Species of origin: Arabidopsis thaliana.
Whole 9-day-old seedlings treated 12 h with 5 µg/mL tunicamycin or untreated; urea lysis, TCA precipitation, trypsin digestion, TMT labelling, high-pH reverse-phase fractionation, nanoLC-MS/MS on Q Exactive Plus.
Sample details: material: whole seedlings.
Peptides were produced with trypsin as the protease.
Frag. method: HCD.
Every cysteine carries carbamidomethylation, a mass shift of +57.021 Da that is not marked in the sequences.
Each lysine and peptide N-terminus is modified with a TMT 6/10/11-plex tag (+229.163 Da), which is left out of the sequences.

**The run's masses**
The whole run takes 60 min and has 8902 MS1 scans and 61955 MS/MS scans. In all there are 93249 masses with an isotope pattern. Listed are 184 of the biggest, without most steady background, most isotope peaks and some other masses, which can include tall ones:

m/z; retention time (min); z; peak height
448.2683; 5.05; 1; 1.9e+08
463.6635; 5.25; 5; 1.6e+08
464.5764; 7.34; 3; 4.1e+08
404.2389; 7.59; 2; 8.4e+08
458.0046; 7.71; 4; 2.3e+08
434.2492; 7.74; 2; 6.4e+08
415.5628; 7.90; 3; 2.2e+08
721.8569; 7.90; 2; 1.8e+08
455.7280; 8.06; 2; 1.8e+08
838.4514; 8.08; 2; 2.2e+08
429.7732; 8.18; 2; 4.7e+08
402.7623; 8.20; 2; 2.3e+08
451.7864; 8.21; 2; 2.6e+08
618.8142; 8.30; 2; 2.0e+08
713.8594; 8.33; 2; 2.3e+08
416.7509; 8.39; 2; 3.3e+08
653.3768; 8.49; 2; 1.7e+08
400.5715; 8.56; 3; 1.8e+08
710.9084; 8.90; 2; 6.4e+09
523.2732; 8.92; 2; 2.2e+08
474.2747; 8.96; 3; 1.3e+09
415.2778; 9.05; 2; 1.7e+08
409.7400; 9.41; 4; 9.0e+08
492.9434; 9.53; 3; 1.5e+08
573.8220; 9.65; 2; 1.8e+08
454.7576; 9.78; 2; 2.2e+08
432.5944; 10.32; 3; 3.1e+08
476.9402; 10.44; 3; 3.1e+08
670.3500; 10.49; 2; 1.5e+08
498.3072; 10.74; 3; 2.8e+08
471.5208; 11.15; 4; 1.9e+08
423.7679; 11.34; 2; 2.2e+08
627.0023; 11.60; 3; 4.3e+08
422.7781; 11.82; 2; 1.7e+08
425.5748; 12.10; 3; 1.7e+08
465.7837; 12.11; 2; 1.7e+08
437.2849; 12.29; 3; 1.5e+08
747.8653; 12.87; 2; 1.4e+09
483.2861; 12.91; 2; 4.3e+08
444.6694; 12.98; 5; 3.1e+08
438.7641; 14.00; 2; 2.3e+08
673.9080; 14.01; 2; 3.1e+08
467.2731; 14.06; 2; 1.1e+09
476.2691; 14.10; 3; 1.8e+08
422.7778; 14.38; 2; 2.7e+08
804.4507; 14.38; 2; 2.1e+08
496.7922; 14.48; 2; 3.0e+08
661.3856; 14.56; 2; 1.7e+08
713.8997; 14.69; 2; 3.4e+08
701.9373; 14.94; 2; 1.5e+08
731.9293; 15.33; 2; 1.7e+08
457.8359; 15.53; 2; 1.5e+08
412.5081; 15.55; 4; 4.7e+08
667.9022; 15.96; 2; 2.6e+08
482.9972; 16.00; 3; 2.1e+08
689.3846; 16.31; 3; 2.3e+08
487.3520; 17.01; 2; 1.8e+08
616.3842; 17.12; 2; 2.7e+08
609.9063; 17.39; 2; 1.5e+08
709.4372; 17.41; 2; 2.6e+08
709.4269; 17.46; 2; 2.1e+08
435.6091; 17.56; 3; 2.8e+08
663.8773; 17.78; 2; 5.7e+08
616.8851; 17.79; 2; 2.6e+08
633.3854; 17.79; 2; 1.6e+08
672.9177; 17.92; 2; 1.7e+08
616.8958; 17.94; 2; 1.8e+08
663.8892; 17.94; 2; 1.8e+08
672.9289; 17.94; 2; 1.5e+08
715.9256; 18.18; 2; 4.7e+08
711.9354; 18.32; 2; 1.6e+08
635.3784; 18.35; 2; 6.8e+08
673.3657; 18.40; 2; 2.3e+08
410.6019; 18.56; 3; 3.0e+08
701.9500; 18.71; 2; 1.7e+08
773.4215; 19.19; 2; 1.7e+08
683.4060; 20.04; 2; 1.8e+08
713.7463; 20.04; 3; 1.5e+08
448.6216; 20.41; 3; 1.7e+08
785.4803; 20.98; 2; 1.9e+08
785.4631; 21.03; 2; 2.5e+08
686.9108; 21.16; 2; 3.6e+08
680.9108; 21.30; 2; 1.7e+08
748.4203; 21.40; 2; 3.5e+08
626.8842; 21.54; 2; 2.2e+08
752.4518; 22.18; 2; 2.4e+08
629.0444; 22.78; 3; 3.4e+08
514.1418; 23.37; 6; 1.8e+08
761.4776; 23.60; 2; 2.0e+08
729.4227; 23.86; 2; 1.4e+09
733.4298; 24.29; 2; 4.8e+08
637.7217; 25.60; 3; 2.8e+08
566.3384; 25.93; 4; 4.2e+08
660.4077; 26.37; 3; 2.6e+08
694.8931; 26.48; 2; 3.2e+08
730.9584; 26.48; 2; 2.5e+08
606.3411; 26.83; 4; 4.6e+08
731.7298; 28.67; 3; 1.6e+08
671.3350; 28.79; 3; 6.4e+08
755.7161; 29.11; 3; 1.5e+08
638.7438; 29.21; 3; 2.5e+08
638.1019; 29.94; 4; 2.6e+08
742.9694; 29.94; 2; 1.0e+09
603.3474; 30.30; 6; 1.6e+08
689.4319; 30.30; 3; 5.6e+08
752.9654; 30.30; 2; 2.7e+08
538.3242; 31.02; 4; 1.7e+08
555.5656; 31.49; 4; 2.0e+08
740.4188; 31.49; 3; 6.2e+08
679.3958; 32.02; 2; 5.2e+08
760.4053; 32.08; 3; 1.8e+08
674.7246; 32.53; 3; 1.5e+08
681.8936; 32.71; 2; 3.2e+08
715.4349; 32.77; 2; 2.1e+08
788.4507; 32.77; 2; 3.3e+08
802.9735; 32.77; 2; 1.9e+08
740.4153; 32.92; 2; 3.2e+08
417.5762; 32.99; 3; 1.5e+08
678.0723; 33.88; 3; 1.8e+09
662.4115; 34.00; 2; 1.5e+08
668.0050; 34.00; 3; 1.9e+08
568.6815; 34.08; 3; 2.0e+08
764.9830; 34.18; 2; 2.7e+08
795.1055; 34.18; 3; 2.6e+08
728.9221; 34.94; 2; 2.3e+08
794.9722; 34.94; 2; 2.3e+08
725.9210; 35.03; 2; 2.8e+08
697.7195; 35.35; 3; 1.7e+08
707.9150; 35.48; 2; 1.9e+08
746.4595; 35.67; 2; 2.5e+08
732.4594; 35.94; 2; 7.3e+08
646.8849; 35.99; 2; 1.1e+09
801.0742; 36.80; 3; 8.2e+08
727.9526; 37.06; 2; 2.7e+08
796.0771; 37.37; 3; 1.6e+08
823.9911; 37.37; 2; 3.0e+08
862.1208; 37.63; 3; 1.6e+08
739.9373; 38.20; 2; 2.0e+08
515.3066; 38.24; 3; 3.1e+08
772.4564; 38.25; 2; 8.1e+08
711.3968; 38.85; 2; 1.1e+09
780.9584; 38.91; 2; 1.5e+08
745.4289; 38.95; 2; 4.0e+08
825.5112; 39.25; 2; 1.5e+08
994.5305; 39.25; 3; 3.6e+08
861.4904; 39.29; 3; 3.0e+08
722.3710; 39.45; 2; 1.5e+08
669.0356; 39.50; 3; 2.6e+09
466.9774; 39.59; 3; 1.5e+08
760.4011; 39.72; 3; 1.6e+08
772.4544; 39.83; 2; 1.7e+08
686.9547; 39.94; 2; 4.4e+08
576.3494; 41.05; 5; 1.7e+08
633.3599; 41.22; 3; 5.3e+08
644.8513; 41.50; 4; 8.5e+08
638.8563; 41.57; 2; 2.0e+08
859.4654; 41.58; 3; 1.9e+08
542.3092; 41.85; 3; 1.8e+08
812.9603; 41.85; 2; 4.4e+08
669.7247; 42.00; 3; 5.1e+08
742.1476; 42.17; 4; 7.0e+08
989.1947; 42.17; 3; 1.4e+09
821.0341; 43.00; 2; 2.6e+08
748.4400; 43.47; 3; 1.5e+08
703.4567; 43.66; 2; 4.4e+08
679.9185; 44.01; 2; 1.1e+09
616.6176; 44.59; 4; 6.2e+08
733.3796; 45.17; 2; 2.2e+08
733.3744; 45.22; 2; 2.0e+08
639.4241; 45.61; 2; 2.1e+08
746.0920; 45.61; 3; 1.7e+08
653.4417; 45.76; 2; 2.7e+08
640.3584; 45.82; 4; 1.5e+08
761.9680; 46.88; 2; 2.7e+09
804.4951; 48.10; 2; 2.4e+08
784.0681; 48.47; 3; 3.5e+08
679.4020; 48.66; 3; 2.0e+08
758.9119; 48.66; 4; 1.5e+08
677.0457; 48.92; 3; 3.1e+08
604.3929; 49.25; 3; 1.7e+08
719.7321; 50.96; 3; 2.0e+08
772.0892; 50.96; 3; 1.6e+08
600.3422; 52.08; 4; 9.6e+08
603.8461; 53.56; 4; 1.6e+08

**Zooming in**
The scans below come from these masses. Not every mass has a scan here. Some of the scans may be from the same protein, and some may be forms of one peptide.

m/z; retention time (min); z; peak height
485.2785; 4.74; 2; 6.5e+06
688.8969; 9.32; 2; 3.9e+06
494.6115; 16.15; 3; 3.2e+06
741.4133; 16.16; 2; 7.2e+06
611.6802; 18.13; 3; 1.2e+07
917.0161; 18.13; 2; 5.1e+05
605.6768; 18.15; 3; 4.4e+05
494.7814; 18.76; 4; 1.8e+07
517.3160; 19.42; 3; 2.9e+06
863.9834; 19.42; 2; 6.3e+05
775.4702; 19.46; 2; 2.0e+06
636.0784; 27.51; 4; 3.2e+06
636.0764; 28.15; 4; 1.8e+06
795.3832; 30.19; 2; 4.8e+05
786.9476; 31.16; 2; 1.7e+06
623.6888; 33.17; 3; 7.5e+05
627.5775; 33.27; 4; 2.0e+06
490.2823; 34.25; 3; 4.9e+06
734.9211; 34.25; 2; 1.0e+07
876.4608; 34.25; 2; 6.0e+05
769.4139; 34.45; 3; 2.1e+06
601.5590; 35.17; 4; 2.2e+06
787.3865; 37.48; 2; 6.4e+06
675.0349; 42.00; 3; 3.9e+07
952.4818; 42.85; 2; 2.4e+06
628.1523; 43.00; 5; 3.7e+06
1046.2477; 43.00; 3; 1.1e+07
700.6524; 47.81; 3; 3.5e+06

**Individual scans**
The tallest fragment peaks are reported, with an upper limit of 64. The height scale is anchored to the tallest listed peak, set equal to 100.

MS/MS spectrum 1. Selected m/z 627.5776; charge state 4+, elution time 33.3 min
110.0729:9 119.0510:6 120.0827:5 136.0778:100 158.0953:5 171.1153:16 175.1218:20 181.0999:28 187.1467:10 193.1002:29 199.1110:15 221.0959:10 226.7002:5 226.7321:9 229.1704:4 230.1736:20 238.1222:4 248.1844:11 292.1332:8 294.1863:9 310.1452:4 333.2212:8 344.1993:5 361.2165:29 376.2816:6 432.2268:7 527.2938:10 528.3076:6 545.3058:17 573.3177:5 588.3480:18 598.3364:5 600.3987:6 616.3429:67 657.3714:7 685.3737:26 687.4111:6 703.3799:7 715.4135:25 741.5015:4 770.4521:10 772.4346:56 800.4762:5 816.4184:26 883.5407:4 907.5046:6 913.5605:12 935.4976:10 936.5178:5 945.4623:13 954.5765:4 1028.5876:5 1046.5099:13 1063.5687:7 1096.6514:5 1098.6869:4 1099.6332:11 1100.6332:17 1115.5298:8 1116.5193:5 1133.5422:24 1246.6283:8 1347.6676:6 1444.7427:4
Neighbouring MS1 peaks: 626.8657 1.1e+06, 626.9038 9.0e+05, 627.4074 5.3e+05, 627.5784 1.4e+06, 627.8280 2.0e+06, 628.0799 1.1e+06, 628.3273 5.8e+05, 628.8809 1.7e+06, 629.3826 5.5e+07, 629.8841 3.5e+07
Explained peaks: no assignments
Call: none found

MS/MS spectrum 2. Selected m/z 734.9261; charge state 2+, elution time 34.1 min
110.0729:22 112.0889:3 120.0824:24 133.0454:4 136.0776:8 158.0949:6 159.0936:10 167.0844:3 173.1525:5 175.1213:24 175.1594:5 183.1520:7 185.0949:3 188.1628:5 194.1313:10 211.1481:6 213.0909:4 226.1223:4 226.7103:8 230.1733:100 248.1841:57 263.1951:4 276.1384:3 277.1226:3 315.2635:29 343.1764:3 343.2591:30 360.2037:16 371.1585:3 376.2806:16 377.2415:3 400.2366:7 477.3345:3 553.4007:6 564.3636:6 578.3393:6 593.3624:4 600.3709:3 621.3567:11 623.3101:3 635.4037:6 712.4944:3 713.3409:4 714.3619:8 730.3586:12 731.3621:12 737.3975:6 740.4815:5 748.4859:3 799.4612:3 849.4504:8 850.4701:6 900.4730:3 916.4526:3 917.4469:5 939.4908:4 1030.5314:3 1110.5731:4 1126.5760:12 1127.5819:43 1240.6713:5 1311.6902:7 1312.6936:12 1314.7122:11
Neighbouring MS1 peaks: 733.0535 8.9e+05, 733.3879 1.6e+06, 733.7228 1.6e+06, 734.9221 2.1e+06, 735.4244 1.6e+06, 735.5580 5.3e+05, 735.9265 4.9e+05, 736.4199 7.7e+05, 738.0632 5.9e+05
Explained peaks:
112.09: immonium R-NH3
158.09: y1-NH3
159.09: immonium W
175.12: y1
230.17: tag ion
315.26: a1
343.18: y3-NH3
343.26: b1
360.20: y3
371.16: int PSAD
553.40: b3
730.36: y7
1126.58: y10
Call: LPLWPSADNAR (confidence 0.99)
From: Probable fructokinase-6, chloroplastic (At1g66430, Q9C524)

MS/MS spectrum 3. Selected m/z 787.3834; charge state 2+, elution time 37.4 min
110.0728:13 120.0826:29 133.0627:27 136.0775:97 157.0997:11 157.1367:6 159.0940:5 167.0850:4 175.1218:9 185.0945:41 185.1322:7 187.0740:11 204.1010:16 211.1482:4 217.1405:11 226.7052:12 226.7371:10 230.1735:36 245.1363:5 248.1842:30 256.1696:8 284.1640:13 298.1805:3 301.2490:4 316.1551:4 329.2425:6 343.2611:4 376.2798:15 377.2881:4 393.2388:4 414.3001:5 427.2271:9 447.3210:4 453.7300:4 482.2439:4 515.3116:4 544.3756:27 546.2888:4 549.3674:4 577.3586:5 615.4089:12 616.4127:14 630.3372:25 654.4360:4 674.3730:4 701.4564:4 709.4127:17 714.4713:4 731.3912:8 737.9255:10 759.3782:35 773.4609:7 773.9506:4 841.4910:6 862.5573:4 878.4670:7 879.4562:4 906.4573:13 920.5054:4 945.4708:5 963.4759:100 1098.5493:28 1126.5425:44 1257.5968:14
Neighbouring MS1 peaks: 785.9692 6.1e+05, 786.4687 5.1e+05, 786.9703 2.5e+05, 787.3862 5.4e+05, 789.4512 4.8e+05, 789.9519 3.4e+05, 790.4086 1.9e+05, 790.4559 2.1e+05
Explained peaks:
120.08: immonium F
133.06: y1
136.08: immonium Y
157.14: int LA-CO
185.13: int LA
187.07: y2-NH3
204.10: y2
217.14: int ML-CO
230.17: tag ion
245.14: int ML
301.25: a1
329.24: b1
515.31: b3
630.34: b4
731.39: a5
759.38: b5
878.47: a6
879.46: a6 isotope
906.46: b6
945.47: b7-H2O
963.48: b7
1098.55: a8
1126.54: b8
1257.60: b9
Call: VGEDEFGYMLAN (confidence 0.99)
From: Probable fructokinase-6, chloroplastic (At1g66430, Q9C524)

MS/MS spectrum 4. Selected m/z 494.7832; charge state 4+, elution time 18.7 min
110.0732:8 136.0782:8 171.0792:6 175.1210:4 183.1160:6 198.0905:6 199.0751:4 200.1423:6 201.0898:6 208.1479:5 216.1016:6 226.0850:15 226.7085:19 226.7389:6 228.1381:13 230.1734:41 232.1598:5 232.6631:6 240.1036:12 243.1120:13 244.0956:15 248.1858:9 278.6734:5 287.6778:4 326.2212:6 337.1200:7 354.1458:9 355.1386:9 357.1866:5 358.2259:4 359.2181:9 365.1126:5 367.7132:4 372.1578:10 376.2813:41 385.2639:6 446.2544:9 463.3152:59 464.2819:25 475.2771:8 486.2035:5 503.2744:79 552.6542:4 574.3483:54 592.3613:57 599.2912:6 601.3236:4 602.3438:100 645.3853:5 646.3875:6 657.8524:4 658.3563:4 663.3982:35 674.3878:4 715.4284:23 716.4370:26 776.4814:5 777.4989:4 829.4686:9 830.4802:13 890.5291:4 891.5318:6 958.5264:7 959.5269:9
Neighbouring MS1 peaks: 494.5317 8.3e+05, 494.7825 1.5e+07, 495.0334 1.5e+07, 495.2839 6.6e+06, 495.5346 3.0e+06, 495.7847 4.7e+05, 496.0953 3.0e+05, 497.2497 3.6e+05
Explained peaks:
200.14: int IN-CO
201.09: int AE
216.10: int NE-CO
226.09: int NE-H2O
228.14: int IN
230.17: tag ion
232.16: y2++
243.11: int QN
244.10: int NE
287.68: y3-H2O++
354.15: int NEQ-H2O
357.19: int INE
359.22: b1
372.16: int NEQ
376.28: y1
446.25: b2
463.32: y2
475.28: a3
486.20: int NEQN
503.27: b3
574.35: y3-H2O
592.36: y3
602.34: b4
645.39: y4-H2O
663.40: y4
715.43: b5
776.48: y5
829.47: b6
890.53: y6
958.53: b7
Call: ESGVINEQNLAESK (confidence 0.50); or ESGVINEQNIAESK (confidence 0.50)
I/L variants: identical fragment masses.
From: ATP synthase subunit beta, chloroplastic (atpB, P19366)

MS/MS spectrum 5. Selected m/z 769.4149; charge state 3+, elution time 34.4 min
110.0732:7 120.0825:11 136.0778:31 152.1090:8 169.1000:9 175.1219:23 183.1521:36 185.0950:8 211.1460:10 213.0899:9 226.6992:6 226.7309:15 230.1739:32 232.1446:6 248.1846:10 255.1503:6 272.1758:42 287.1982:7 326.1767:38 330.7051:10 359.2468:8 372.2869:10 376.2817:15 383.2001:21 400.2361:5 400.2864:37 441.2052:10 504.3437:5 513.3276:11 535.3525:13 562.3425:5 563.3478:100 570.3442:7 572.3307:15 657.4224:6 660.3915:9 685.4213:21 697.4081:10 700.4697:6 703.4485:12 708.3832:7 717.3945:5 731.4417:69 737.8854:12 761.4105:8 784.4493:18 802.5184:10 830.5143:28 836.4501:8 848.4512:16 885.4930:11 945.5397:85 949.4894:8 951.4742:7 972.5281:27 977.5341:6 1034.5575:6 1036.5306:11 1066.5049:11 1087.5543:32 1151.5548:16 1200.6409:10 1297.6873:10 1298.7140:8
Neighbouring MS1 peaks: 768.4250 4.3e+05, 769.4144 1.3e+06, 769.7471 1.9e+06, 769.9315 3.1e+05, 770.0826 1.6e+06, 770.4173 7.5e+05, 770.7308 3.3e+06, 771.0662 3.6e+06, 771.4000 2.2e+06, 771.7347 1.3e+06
Explained peaks:
136.08: immonium Y
169.10: int PA
175.12: y1
183.15: int PL-CO
185.10: int DP-CO
211.15: int PL
213.09: int DP
230.17: tag ion
255.15: y2-NH3
272.18: y2
287.20: b1
326.18: int DPL
372.29: a2
383.20: int PAVD
400.24: y3
400.29: b2
441.21: int DPLD
513.33: y4
535.35: a3
563.35: b3
660.39: b4
697.41: y6-CH4SO
703.45: a5
731.44: b5
761.41: y6
784.45: y7-CH4SO
802.52: a6
830.51: b6
848.45: y7
885.49: y8-CH4SO
945.54: b7
949.49: y8
972.53: y9-CH4SO
1036.53: y9
1087.55: y10-CH4SO
1151.55: y10
1200.64: y11-CH4SO
1297.69: y12-CH4SO
Call: GIYPAVDPLDSTSTM[Oxidation]LQPR (confidence 0.99)
From: ATP synthase subunit beta, chloroplastic (atpB, P19366)
Likely co-fragmented peptide: VENLYEGPLDDQYANAIR/3 at m/z 770.40, with y3 359.25, b3 572.33, b4 685.42, b6 977.53, b7 1034.56

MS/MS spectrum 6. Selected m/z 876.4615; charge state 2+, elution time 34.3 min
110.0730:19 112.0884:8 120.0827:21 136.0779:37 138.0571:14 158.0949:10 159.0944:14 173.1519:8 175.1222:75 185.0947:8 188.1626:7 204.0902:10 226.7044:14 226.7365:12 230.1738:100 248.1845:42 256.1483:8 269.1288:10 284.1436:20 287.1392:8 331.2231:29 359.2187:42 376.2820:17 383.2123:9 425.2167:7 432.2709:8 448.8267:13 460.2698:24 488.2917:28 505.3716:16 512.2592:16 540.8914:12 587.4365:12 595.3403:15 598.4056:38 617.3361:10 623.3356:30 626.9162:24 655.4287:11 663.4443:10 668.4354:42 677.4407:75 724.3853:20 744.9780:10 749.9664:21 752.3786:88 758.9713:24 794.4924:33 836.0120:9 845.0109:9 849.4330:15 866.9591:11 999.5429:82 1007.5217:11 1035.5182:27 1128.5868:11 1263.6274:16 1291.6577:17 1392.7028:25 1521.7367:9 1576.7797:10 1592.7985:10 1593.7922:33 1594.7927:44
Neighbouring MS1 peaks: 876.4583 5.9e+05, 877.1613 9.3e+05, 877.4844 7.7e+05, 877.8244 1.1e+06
Explained peaks:
112.09: immonium R-NH3
136.08: immonium Y
158.09: y1-NH3
159.09: immonium W
175.12: y1
230.17: tag ion
256.15: int PW-CO
284.14: int PW
287.14: y2-NH3
331.22: a1
359.22: b1
383.21: int PWV
432.27: a2
460.27: b2
488.29: y4
512.26: int EPWV
595.34: a3
617.34: y5
623.34: b3
724.39: a4
752.38: b4
849.43: b5
866.96: precursor-H2O++
999.54: y8
1007.52: a6
1035.52: b6
1128.59: y9
1263.63: b8
1291.66: y10
1392.70: y11
Call: ETYEPWVELAER at M+1 (confidence 0.99)
From: Glycosyltransferase (AXX17_At2g25770, A0A178VWE8)

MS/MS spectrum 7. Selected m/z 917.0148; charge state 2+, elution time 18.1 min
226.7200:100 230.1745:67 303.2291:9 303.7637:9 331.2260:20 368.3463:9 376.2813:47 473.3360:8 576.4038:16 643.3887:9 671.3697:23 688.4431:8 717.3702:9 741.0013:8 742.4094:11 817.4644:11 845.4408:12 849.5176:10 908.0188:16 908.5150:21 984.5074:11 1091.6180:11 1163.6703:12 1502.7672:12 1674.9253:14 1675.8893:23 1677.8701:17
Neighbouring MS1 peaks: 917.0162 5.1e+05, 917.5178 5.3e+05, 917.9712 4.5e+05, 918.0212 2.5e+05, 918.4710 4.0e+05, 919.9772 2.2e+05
Explained peaks:
230.17: tag ion
303.23: a1
331.23: b1
376.28: y1
576.40: y3
671.37: b5
742.41: b6
849.52: y5
908.02: precursor-H2O++
908.52: precursor-NH3++
984.51: b9
1091.62: y8
1502.77: y13
Call: TGPGEAGGQSWTVK (confidence 0.90)
From: L-ascorbate peroxidase T, chloroplastic (APXT, Q42593)

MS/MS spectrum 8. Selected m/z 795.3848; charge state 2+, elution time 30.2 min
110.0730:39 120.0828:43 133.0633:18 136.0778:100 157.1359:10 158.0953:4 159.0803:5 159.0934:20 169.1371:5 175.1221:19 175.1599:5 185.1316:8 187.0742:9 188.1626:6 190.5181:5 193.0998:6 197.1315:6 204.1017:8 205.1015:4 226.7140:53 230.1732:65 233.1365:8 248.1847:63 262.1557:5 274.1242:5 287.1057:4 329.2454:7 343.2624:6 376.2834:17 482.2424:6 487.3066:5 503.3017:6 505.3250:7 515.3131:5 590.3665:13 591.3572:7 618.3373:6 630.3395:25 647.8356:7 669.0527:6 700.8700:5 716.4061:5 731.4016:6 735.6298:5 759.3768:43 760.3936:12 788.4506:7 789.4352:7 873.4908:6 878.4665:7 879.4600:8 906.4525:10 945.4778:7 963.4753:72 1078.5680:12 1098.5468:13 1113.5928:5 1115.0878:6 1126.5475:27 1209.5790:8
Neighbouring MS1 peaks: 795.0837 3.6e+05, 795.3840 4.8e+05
Against scan 3, this peptide measures about 16.00 Da heavier. Recurring here: that scan's b3, b4, b5, b6, b7, b8, y1 and y2.
Explained peaks:
120.08: immonium F
133.06: y1
136.08: immonium Y
157.14: int LA-CO
185.13: int LA
187.07: y2-NH3
204.10: y2
205.10: int FG
230.17: tag ion
329.25: b1
515.31: b3
630.34: b4
731.40: a5
759.38: b5
878.47: a6
879.46: a6 isotope
906.45: b6
945.48: b7-H2O
963.48: b7
1098.55: a8
1126.55: b8
1209.58: b9-CH4SO
Call: VGEDEFGYM[Oxidation]LAN (confidence 0.99)
From: Probable fructokinase-6, chloroplastic (At1g66430, Q9C524)

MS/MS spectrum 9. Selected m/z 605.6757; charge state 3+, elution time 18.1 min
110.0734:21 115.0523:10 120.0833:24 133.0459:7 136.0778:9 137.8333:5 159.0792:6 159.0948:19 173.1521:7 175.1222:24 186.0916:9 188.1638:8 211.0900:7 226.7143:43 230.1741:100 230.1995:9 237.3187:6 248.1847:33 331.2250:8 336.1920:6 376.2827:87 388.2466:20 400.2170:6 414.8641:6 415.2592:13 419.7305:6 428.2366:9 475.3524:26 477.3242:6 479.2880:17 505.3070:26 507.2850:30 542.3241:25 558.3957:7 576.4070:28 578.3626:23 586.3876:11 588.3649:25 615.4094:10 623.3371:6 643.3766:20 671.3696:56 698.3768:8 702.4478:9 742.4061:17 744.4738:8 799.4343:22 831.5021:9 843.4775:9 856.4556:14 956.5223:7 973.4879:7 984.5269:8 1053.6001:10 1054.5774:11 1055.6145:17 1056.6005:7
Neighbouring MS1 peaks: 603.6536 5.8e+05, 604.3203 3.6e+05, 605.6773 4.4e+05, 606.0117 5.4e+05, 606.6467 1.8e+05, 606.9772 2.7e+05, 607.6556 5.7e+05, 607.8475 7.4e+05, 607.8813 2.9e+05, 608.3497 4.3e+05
Compared with scan 7, the neutral mass is about 18.01 Da lighter. The peaks in common include scan 7's b1, b5, b6, b9 and y1. Shifted by that mass: that scan's y3 to 558.40, y5 to 831.50.
Explained peaks:
159.09: immonium W
186.09: int AGG
230.17: tag ion
331.23: b1
376.28: y1
388.25: b2
475.35: y2
542.32: b4
558.40: y3
643.38: a5
671.37: b5
742.41: b6
744.47: y4
799.43: b7
831.50: y5
856.46: b8
956.52: a9
984.53: b9
1055.61: y8-H2O
1056.60: y8-NH3
Call: TGPGEAGGQSWT[Dehydrated]VK (confidence 0.60); or TGPGEAGGQS[Dehydrated]WTVK (confidence 0.25); or something else (confidence 0.15)
Same sequence; the site is what is uncertain.
From: L-ascorbate peroxidase T, chloroplastic (APXT, Q42593)

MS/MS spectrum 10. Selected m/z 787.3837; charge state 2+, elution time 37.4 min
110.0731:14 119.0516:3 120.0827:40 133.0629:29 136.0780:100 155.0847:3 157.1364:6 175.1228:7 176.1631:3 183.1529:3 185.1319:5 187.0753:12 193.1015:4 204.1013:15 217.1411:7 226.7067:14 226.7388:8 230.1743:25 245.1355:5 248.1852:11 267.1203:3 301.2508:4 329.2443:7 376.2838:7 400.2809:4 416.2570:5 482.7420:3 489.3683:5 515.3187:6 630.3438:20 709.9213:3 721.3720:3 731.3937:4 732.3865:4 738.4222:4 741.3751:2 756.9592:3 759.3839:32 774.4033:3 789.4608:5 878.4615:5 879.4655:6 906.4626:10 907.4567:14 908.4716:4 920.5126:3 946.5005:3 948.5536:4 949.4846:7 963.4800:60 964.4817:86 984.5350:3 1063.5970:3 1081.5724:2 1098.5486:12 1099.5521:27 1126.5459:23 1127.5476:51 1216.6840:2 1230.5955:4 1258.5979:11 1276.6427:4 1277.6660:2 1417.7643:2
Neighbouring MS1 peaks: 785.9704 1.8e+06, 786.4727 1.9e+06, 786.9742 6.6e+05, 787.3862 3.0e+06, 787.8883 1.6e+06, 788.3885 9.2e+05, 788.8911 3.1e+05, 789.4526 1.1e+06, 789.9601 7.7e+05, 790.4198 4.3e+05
Same precursor as scan 3 and at about the same time. Recurring here: scan 3's b3, b4, b5, b6, b7, b8, y1 and y2.
Explained peaks:
120.08: immonium F
133.06: y1
136.08: immonium Y
157.14: int LA-CO
185.13: int LA
187.08: y2-NH3
204.10: y2
217.14: int ML-CO
230.17: tag ion
245.14: int ML
301.25: a1
329.24: b1
515.32: b3
630.34: b4
731.39: a5
732.39: a5 isotope
741.38: b5-H2O
759.38: b5
878.46: a6
906.46: b6
963.48: b7
1098.55: a8
1126.55: b8
Call: VGEDEFGYMLAN (confidence 0.99)
From: Probable fructokinase-6, chloroplastic (At1g66430, Q9C524)

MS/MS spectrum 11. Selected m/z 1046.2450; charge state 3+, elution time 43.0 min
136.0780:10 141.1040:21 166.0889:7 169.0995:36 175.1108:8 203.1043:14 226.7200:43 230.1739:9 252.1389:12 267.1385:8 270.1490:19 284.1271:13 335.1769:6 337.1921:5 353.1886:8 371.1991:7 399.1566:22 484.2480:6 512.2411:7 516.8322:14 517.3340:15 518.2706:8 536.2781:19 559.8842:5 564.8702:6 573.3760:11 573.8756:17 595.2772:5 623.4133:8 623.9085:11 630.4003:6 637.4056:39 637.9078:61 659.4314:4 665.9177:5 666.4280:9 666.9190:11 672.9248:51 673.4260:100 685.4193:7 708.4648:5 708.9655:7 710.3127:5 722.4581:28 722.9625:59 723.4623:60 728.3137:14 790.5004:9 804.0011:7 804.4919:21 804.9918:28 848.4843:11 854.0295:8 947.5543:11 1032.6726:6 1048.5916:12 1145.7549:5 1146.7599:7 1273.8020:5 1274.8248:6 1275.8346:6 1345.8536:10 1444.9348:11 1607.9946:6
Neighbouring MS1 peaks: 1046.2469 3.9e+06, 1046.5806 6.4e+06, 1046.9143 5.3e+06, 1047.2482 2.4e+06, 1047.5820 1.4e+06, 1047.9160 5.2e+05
Explained peaks:
136.08: immonium Y
166.09: y1
230.17: tag ion
252.14: int PAT-H2O
267.14: y2
270.15: int PAT
284.13: int PAD
337.19: int PAPA
371.20: int PATT
399.16: int PADD
512.24: int PADDL
516.83: b6++
517.33: b6++ isotope
518.27: y5-H2O
536.28: y5
564.87: b7-NH3++
573.38: b7++
637.41: b8++
637.91: b8++ isotope
672.92: b9++
722.46: b10++
804.00: b11++
1032.67: b6
1145.75: b7
1273.80: b8
1274.82: b8 isotope
1275.83: b8 2nd isotope
Call: KGSITSIQAVYVPADDLTDPAPATTF (confidence 0.90)
From: ATP synthase subunit beta, chloroplastic (atpB, P19366)

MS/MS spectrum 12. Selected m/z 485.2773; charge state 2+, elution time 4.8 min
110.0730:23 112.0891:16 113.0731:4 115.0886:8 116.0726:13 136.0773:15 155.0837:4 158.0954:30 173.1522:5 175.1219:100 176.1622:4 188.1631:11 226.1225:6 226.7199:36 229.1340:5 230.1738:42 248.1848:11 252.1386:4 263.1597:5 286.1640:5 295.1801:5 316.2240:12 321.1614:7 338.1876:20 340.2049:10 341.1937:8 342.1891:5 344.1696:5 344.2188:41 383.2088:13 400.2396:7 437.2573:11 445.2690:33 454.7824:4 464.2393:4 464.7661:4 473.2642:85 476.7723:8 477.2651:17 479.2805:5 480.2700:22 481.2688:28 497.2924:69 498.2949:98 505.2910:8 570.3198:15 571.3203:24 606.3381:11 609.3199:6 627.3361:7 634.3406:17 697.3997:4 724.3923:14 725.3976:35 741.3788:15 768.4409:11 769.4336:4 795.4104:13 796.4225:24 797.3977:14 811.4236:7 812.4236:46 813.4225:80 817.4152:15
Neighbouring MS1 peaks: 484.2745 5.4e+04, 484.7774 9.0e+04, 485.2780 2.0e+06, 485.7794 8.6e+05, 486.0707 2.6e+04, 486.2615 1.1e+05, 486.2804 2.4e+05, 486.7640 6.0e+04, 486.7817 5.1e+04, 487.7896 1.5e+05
Explained peaks:
112.09: immonium R-NH3
158.10: y1-NH3
175.12: y1
226.12: int PGA
229.13: y2-NH3
230.17: tag ion
252.14: int PPG
316.22: a1
344.22: b1
383.21: y4-NH3
400.24: y4
445.27: a2
473.26: b2
480.27: y5-NH3
497.29: y5
570.32: b3
724.39: b5
Call: NEPPGAR (confidence 0.99)
From: ATP synthase subunit beta, chloroplastic (atpB, P19366) (or a close relative)

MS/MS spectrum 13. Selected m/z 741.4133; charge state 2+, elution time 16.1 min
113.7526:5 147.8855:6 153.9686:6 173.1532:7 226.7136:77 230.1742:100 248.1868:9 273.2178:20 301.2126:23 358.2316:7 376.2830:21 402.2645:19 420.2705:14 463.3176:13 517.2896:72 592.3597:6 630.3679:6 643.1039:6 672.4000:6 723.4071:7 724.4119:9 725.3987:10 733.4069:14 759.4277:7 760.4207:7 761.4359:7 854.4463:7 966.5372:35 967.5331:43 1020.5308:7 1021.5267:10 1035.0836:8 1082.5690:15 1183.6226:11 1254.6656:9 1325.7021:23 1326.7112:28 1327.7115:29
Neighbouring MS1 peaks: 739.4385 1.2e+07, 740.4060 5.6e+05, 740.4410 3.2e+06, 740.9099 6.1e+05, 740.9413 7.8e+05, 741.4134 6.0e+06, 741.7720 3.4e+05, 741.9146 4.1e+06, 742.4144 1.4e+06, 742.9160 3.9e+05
Explained peaks:
230.17: tag ion
273.22: a1
301.21: b1
376.28: y1
402.26: b2
463.32: y2
517.29: b3
592.36: y3
630.37: b4
723.41: y4
759.43: b5
Call: ATN[Deamidated]LEMESK (confidence 0.99)
From: ATP synthase subunit beta, chloroplastic (atpB, P19366)

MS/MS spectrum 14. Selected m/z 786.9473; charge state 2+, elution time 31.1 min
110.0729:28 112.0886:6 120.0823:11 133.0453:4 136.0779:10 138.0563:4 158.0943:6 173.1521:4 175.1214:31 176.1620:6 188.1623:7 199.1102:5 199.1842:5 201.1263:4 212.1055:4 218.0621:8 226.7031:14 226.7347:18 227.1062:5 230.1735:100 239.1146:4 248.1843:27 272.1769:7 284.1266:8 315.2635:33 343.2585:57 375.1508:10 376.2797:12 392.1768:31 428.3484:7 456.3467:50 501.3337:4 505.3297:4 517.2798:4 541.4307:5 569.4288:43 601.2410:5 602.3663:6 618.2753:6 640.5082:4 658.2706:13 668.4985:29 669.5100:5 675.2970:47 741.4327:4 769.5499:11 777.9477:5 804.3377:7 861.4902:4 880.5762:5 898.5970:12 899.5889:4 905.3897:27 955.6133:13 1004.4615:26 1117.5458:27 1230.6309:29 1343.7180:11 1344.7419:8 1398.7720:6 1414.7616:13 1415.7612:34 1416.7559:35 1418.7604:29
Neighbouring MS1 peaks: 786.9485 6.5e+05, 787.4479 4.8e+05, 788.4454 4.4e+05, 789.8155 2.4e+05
Explained peaks:
112.09: immonium R-NH3
133.05: immonium C(cam)
158.09: y1-NH3
175.12: y1
199.11: int PE-CO
201.13: int VT
218.06: int GC
227.11: int PE
230.17: tag ion
284.13: int EGP
315.26: a1
343.26: b1
375.15: y3-NH3
392.18: y3
428.35: a2
456.35: b2
541.43: a3
569.43: b3
618.28: y5
640.51: a4
658.27: y6-NH3
668.50: b4
669.51: b4 isotope
675.30: y6
769.55: b5
804.34: y7
880.58: b6-H2O
898.60: b6
899.59: b6 isotope
905.39: y8
955.61: b7
1004.46: y9
1117.55: y10
1230.63: y11
1398.77: b11
Call: LLLVTEGPEGCR (confidence 0.99)
From: Probable fructokinase-6, chloroplastic (At1g66430, Q9C524)

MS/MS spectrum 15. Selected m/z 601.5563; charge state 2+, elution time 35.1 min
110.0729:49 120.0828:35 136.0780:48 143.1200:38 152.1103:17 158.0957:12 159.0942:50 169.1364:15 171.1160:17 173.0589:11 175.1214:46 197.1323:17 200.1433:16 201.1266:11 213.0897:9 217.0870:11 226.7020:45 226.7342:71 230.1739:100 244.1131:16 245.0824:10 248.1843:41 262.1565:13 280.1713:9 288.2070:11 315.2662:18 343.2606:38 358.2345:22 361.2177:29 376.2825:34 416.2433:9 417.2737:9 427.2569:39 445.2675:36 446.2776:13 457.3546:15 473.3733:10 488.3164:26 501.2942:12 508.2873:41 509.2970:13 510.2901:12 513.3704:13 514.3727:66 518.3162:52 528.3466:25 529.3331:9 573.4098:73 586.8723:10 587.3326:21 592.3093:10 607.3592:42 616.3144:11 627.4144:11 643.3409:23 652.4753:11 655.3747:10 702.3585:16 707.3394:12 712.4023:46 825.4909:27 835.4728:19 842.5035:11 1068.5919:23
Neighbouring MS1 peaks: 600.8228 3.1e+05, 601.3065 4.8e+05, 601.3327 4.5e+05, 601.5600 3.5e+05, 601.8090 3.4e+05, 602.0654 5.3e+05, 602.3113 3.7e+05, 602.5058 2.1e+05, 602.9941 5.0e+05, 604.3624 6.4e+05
Explained peaks: no assignments
Call: unidentified

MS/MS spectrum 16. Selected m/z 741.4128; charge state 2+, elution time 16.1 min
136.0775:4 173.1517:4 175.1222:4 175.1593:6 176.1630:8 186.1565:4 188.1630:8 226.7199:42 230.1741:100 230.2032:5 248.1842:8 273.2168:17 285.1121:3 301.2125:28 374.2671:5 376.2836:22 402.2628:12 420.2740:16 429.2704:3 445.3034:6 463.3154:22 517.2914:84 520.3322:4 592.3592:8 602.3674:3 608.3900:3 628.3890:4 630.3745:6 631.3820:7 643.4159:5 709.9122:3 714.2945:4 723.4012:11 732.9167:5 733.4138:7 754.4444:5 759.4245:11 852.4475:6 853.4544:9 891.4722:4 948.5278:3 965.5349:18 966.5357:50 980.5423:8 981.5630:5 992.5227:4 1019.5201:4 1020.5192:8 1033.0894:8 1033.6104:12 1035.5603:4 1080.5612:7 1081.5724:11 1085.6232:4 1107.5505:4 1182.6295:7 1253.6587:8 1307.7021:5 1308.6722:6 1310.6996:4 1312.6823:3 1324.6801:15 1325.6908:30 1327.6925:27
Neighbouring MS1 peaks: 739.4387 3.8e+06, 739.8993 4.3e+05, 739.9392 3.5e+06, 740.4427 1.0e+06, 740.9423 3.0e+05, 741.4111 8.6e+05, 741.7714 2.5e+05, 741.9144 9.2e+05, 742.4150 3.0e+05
Same precursor as scan 13 and at about the same time. The peaks in common include scan 13's b2, b3, b4, b5, y1, y2, y3 and y4.
Explained peaks:
230.17: tag ion
273.22: a1
301.21: b1
374.27: a2
376.28: y1
402.26: b2
445.30: y2-H2O
463.32: y2
517.29: b3
592.36: y3
630.37: b4
723.40: y4
759.42: b5
852.45: y5
965.53: y6
1019.52: b7
1080.56: y7
Call: ATN[Deamidated]LEMESK (confidence 0.99)
From: ATP synthase subunit beta, chloroplastic (atpB, P19366)

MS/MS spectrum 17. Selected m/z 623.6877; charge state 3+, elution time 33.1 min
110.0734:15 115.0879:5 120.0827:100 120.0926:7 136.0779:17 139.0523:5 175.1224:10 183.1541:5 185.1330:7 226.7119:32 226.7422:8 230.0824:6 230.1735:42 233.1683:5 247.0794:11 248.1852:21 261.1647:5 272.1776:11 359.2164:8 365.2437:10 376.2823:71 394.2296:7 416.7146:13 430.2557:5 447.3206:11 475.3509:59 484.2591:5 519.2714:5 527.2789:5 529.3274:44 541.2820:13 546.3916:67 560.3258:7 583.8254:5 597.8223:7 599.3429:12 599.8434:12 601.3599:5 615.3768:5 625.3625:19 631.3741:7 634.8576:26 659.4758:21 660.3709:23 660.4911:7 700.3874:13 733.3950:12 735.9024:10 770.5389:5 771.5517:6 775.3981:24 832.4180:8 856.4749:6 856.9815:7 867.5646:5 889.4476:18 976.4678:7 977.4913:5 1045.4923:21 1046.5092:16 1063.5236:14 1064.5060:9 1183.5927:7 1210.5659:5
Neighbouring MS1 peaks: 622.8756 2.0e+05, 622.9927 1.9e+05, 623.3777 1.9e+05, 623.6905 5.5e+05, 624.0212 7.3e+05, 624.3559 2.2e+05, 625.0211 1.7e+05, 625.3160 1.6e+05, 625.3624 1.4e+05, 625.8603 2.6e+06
Explained peaks:
120.08: immonium F
185.13: int LA
230.08: int DGG
230.17: tag ion
233.17: int FL-CO
247.08: int MD
261.16: int FL
359.22: b1
376.28: y1
430.26: b2
475.35: y2
529.33: b3
546.39: y3
659.48: y4
660.37: b4
775.40: b5
832.42: b6
889.45: b7
976.47: b8
1045.49: b9-H2O
1046.51: b9-H2O isotope
1063.52: b9
1210.57: b10
Call: EAVMDGGSSFLAVK (confidence 0.99)
From: Glycosyltransferase (AXX17_At2g25770, A0A178VWE8)

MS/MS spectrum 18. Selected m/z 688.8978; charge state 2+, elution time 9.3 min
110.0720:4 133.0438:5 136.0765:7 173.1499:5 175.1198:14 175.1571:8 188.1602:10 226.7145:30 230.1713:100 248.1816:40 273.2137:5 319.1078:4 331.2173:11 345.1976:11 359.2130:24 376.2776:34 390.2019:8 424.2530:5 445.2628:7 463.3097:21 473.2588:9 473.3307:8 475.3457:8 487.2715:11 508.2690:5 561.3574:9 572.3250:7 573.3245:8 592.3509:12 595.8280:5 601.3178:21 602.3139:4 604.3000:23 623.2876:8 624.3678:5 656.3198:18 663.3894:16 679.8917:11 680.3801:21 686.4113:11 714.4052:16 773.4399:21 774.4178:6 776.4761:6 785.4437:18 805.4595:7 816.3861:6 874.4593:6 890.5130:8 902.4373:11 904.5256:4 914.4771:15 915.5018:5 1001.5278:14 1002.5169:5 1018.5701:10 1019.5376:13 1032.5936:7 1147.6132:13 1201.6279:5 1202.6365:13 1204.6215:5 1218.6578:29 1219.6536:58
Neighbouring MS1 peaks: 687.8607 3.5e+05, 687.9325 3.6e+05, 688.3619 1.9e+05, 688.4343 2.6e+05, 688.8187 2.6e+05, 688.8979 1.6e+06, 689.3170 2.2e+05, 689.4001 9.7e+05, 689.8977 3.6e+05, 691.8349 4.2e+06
Explained peaks:
230.17: tag ion
331.22: a1
359.21: b1
376.28: y1
463.31: y2
487.27: b2
573.32: a3
592.35: y3
601.32: b3
602.31: b3 isotope
663.39: y4
679.89: precursor-H2O++
680.38: precursor-NH3++
686.41: a4
714.41: b4
776.48: y5
785.44: b5
890.51: y6
914.48: b6
1001.53: b7
1002.52: b7 isotope
1018.57: y7
Call: EQNLAESK (confidence 0.50); or EQNIAESK (confidence 0.50)
I/L variants: identical fragment masses.
From: ATP synthase subunit beta, chloroplastic (atpB, P19366)

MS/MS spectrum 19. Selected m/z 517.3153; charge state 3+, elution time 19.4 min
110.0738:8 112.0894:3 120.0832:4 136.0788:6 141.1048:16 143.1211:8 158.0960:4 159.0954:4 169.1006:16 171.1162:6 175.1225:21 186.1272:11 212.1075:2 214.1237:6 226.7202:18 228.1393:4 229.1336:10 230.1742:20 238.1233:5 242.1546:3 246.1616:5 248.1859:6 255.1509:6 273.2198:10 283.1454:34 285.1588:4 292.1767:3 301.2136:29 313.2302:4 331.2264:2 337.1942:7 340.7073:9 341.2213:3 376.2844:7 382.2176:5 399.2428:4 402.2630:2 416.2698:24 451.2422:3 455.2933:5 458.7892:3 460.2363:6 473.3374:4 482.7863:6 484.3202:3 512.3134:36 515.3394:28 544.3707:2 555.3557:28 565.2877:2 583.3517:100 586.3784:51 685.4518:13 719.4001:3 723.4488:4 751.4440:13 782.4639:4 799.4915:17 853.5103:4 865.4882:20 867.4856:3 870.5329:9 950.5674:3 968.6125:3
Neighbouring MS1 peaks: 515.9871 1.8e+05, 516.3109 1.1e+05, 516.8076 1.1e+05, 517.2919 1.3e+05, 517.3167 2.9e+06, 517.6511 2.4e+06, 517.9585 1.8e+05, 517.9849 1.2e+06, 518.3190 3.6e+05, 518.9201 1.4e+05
Explained peaks:
112.09: immonium R-NH3
141.10: int AP-CO
143.12: int VA-CO
158.10: y1-NH3
169.10: int AP
171.12: int VA
175.12: y1
186.13: int NV-CO
212.11: int PGG
214.12: int NV
228.14: int AVG
229.13: y2-NH3
230.17: tag ion
242.15: int GIA
246.16: y2
273.22: a1
283.15: int PAN
285.16: int ANV
301.21: b1
341.22: int AVGI
382.22: int PANV
399.24: y4-NH3
416.27: y4
451.24: int PGGAPA
455.29: b3
484.32: a4
512.31: b4
515.34: y5
555.36: a5
583.35: b5
586.38: y6
685.45: y7
723.45: a7
751.44: b7
782.46: y8-NH3
799.49: y8
853.51: y9-NH3
865.49: b8
870.53: y9
950.57: y10-NH3
Call: APGGAPANVAVGIAR (confidence 0.99)
From: Probable fructokinase-6, chloroplastic (At1g66430, Q9C524)

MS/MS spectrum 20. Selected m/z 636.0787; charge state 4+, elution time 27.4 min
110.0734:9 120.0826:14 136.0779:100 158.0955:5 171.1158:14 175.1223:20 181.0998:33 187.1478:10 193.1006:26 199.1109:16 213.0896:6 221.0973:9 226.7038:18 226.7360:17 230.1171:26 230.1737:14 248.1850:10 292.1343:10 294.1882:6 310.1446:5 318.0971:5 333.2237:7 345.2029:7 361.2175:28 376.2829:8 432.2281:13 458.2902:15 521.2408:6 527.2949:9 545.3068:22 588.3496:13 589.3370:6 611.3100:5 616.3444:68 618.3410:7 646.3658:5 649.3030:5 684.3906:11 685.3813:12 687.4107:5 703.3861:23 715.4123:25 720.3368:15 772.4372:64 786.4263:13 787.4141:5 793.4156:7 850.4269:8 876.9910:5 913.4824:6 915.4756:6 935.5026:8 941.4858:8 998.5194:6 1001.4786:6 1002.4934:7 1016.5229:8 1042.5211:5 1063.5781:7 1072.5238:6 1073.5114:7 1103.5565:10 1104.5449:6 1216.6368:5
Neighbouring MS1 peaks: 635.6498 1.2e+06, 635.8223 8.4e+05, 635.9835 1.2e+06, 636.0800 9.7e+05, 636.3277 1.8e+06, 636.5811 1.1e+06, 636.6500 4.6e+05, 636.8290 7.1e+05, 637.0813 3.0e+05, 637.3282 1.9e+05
Explained peaks:
136.08: immonium Y
158.10: y1-NH3
171.12: int AV
175.12: y1
181.10: int PT-H2O
193.10: int GY-CO
199.11: int PT
221.10: int GY
230.17: tag ion
292.13: int YQ
333.22: a1
361.22: b1
432.23: y3
527.29: b3-H2O
545.31: b3
588.35: a4
616.34: b4
646.37: y5
685.38: y6-H2O
687.41: a5
703.39: y6
715.41: b5
772.44: b6
786.43: y7-CH4SO
850.43: y7
915.48: y8-CH4SO
935.50: b7
1016.52: y9-CH4SO
1042.52: y19++
1103.56: y10-CH4SO
1104.54: y10-CH4SO isotope
1216.64: y11-CH4SO
Call: MPSAVGYQPTLSTEM[Oxidation]GTLQER (confidence 0.99)
From: ATP synthase subunit beta, chloroplastic (atpB, P19366)

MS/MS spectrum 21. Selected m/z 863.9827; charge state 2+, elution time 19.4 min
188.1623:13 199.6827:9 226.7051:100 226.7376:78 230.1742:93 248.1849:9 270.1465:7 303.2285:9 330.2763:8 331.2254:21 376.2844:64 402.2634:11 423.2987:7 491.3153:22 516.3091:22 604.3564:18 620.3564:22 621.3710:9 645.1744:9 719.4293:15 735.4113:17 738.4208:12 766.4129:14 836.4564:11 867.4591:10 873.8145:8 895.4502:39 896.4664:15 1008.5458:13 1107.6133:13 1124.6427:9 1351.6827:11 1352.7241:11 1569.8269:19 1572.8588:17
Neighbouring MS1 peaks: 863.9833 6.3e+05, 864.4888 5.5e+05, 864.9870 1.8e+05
Explained peaks:
230.17: tag ion
303.23: a1
331.23: b1
376.28: y1
402.26: b2
491.32: y2
516.31: b3
620.36: y3
719.43: y4
738.42: a5
766.41: b5
867.46: a6
895.45: b6
896.47: b6 isotope
1008.55: b7
1107.61: b8
1124.64: y7
1351.68: b10
Call: TANSYEIVEDK (confidence 0.99)
From: PLAC8 family protein (AN1_LOCUS12417, A0A5S9XAY0)

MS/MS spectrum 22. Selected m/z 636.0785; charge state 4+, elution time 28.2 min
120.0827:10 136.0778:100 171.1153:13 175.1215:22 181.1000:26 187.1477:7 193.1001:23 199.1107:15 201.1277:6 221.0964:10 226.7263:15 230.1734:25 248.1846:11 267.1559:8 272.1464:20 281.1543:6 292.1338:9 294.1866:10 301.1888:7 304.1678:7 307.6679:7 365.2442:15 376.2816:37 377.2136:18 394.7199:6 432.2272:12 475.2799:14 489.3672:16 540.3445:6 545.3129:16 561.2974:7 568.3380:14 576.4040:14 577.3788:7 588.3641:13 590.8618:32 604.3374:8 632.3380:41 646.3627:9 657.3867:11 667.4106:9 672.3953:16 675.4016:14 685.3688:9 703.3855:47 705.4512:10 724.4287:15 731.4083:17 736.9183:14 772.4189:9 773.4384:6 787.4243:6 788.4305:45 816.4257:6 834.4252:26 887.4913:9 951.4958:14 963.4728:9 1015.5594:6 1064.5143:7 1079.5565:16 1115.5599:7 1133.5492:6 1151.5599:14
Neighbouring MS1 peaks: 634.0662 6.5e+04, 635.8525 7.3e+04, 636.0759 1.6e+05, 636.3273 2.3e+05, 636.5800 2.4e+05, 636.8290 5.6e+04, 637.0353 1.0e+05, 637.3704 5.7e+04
The same precursor as scan 20. A modification may sit on another residue here, which would move the fragments between the two sites. Recurring here: scan 20's y1, y3, y5 and y6.
Explained peaks:
136.08: immonium Y
171.12: int AV
175.12: y1
181.10: int PT-H2O
193.10: int GY-CO
199.11: int PT
201.13: int LS
221.10: int GY
230.17: tag ion
292.13: int YQ
304.17: y2
377.21: b1
432.23: y3
545.31: y4
561.30: b3
568.34: b4-CH4SO
604.34: a4
632.34: b4
646.36: y5
667.41: b5-CH4SO
685.37: y6-H2O
703.39: y6
724.43: b6-CH4SO
731.41: b5
788.43: b6
834.43: y7
887.49: b7-CH4SO
951.50: b7
963.47: y8
1015.56: b8-CH4SO
1064.51: y9
1079.56: b8
1133.55: y10-H2O
1151.56: y10
Call: M[Oxidation]PSAVGYQPTLSTEMGTLQER (confidence 0.99)
From: ATP synthase subunit beta, chloroplastic (atpB, P19366)

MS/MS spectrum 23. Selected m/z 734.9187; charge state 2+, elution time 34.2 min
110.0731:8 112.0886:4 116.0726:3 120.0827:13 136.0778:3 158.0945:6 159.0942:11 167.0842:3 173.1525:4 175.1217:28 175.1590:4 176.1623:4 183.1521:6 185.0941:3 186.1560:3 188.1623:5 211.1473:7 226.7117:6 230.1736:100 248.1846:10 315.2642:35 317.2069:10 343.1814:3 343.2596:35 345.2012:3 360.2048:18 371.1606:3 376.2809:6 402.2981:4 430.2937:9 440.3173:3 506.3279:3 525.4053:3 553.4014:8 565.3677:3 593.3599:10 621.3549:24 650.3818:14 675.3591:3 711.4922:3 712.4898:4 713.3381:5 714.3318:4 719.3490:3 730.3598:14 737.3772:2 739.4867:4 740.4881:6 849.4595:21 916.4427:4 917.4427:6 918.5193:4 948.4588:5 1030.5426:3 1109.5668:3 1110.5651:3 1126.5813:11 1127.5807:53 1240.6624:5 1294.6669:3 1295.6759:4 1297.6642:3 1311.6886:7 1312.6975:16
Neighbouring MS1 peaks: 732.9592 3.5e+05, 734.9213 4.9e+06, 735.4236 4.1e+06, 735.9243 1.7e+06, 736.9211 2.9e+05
The same precursor as scan 2 and at about the same time. Shared peaks include that scan's b1, b3, y1, y3, y7 and y10.
Explained peaks:
112.09: immonium R-NH3
158.09: y1-NH3
159.09: immonium W
175.12: y1
230.17: tag ion
315.26: a1
343.18: y3-NH3
343.26: b1
360.20: y3
371.16: int PSAD
440.32: b2
525.41: a3
553.40: b3
711.49: a4
713.34: y7-NH3
714.33: y7-NH3 isotope
730.36: y7
739.49: b4
916.44: y8
1126.58: y10
Call: LPLWPSADNAR (confidence 0.99)
From: Probable fructokinase-6, chloroplastic (At1g66430, Q9C524)

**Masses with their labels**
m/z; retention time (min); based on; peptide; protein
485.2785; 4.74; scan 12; NEPPGAR; atpB (or a close relative)
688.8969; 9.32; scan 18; EQNLAESK (I or L uncertain); atpB
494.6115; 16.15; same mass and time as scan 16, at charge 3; ATN[Deamidated]LEMESK; atpB
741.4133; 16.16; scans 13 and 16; ATN[Deamidated]LEMESK; atpB
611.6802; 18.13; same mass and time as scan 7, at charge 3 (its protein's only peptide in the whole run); TGPGEAGGQSWTVK; APXT (rests on one peptide)
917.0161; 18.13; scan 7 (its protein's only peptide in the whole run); TGPGEAGGQSWTVK; APXT (rests on one peptide)
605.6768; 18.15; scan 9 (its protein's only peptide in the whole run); TGPGEAGGQSWT[Dehydrated]VK (site uncertain); APXT (rests on one peptide)
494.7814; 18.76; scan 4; ESGVINEQNLAESK (I or L uncertain); atpB
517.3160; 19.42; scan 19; APGGAPANVAVGIAR; At1g66430
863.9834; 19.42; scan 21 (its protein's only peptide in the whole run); TANSYEIVEDK; PLAC8 family protein (A0A5S9XAY0) (rests on one peptide)
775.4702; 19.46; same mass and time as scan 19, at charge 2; APGGAPANVAVGIAR; At1g66430
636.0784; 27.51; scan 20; MPSAVGYQPTLSTEM[Oxidation]GTLQER; atpB
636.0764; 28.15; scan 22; M[Oxidation]PSAVGYQPTLSTEMGTLQER; atpB
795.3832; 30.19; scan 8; VGEDEFGYM[Oxidation]LAN; At1g66430
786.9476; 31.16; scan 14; LLLVTEGPEGCR; At1g66430
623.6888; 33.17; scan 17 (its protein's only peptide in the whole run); EAVMDGGSSFLAVK; Glycosyltransferase (A0A178VWE8) (rests on one peptide)
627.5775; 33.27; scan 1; unknown; -
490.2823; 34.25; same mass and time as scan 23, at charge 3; LPLWPSADNAR; At1g66430
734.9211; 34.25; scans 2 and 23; LPLWPSADNAR; At1g66430
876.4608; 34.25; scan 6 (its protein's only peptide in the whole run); ETYEPWVELAER at M+1; Glycosyltransferase (A0A178VWE8) (rests on one peptide)
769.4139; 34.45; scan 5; GIYPAVDPLDSTSTM[Oxidation]LQPR; atpB
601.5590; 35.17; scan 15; unknown; -
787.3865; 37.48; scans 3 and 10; VGEDEFGYMLAN; At1g66430
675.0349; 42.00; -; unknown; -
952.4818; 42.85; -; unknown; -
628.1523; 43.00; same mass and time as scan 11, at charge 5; KGSITSIQAVYVPADDLTDPAPATTF; atpB
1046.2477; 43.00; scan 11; KGSITSIQAVYVPADDLTDPAPATTF; atpB
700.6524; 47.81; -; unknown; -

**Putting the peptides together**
- Scans 2, 3, 8, 10, 14, 19 and 23: 4 peptides of Probable fructokinase-6, chloroplastic (At1g66430, Q9C524). These scans cover residues 94-108, 119-130, 231-241 and 286-297 of its 384 residues.
- Scans 4, 5, 11, 12, 13, 16, 18, 20 and 22: 7 peptides of ATP synthase subunit beta, chloroplastic (atpB, P19366). These scans cover residues 218-231, 240-246, 292-312, 318-343, 360-378 and 487-495 of its 498 residues. 1 of the peptides could also come from a close relative.
- Scans 6 and 17: 2 peptides of Glycosyltransferase (AXX17_At2g25770, A0A178VWE8). These scans cover residues 207-218 and 455-468 of its 482 residues.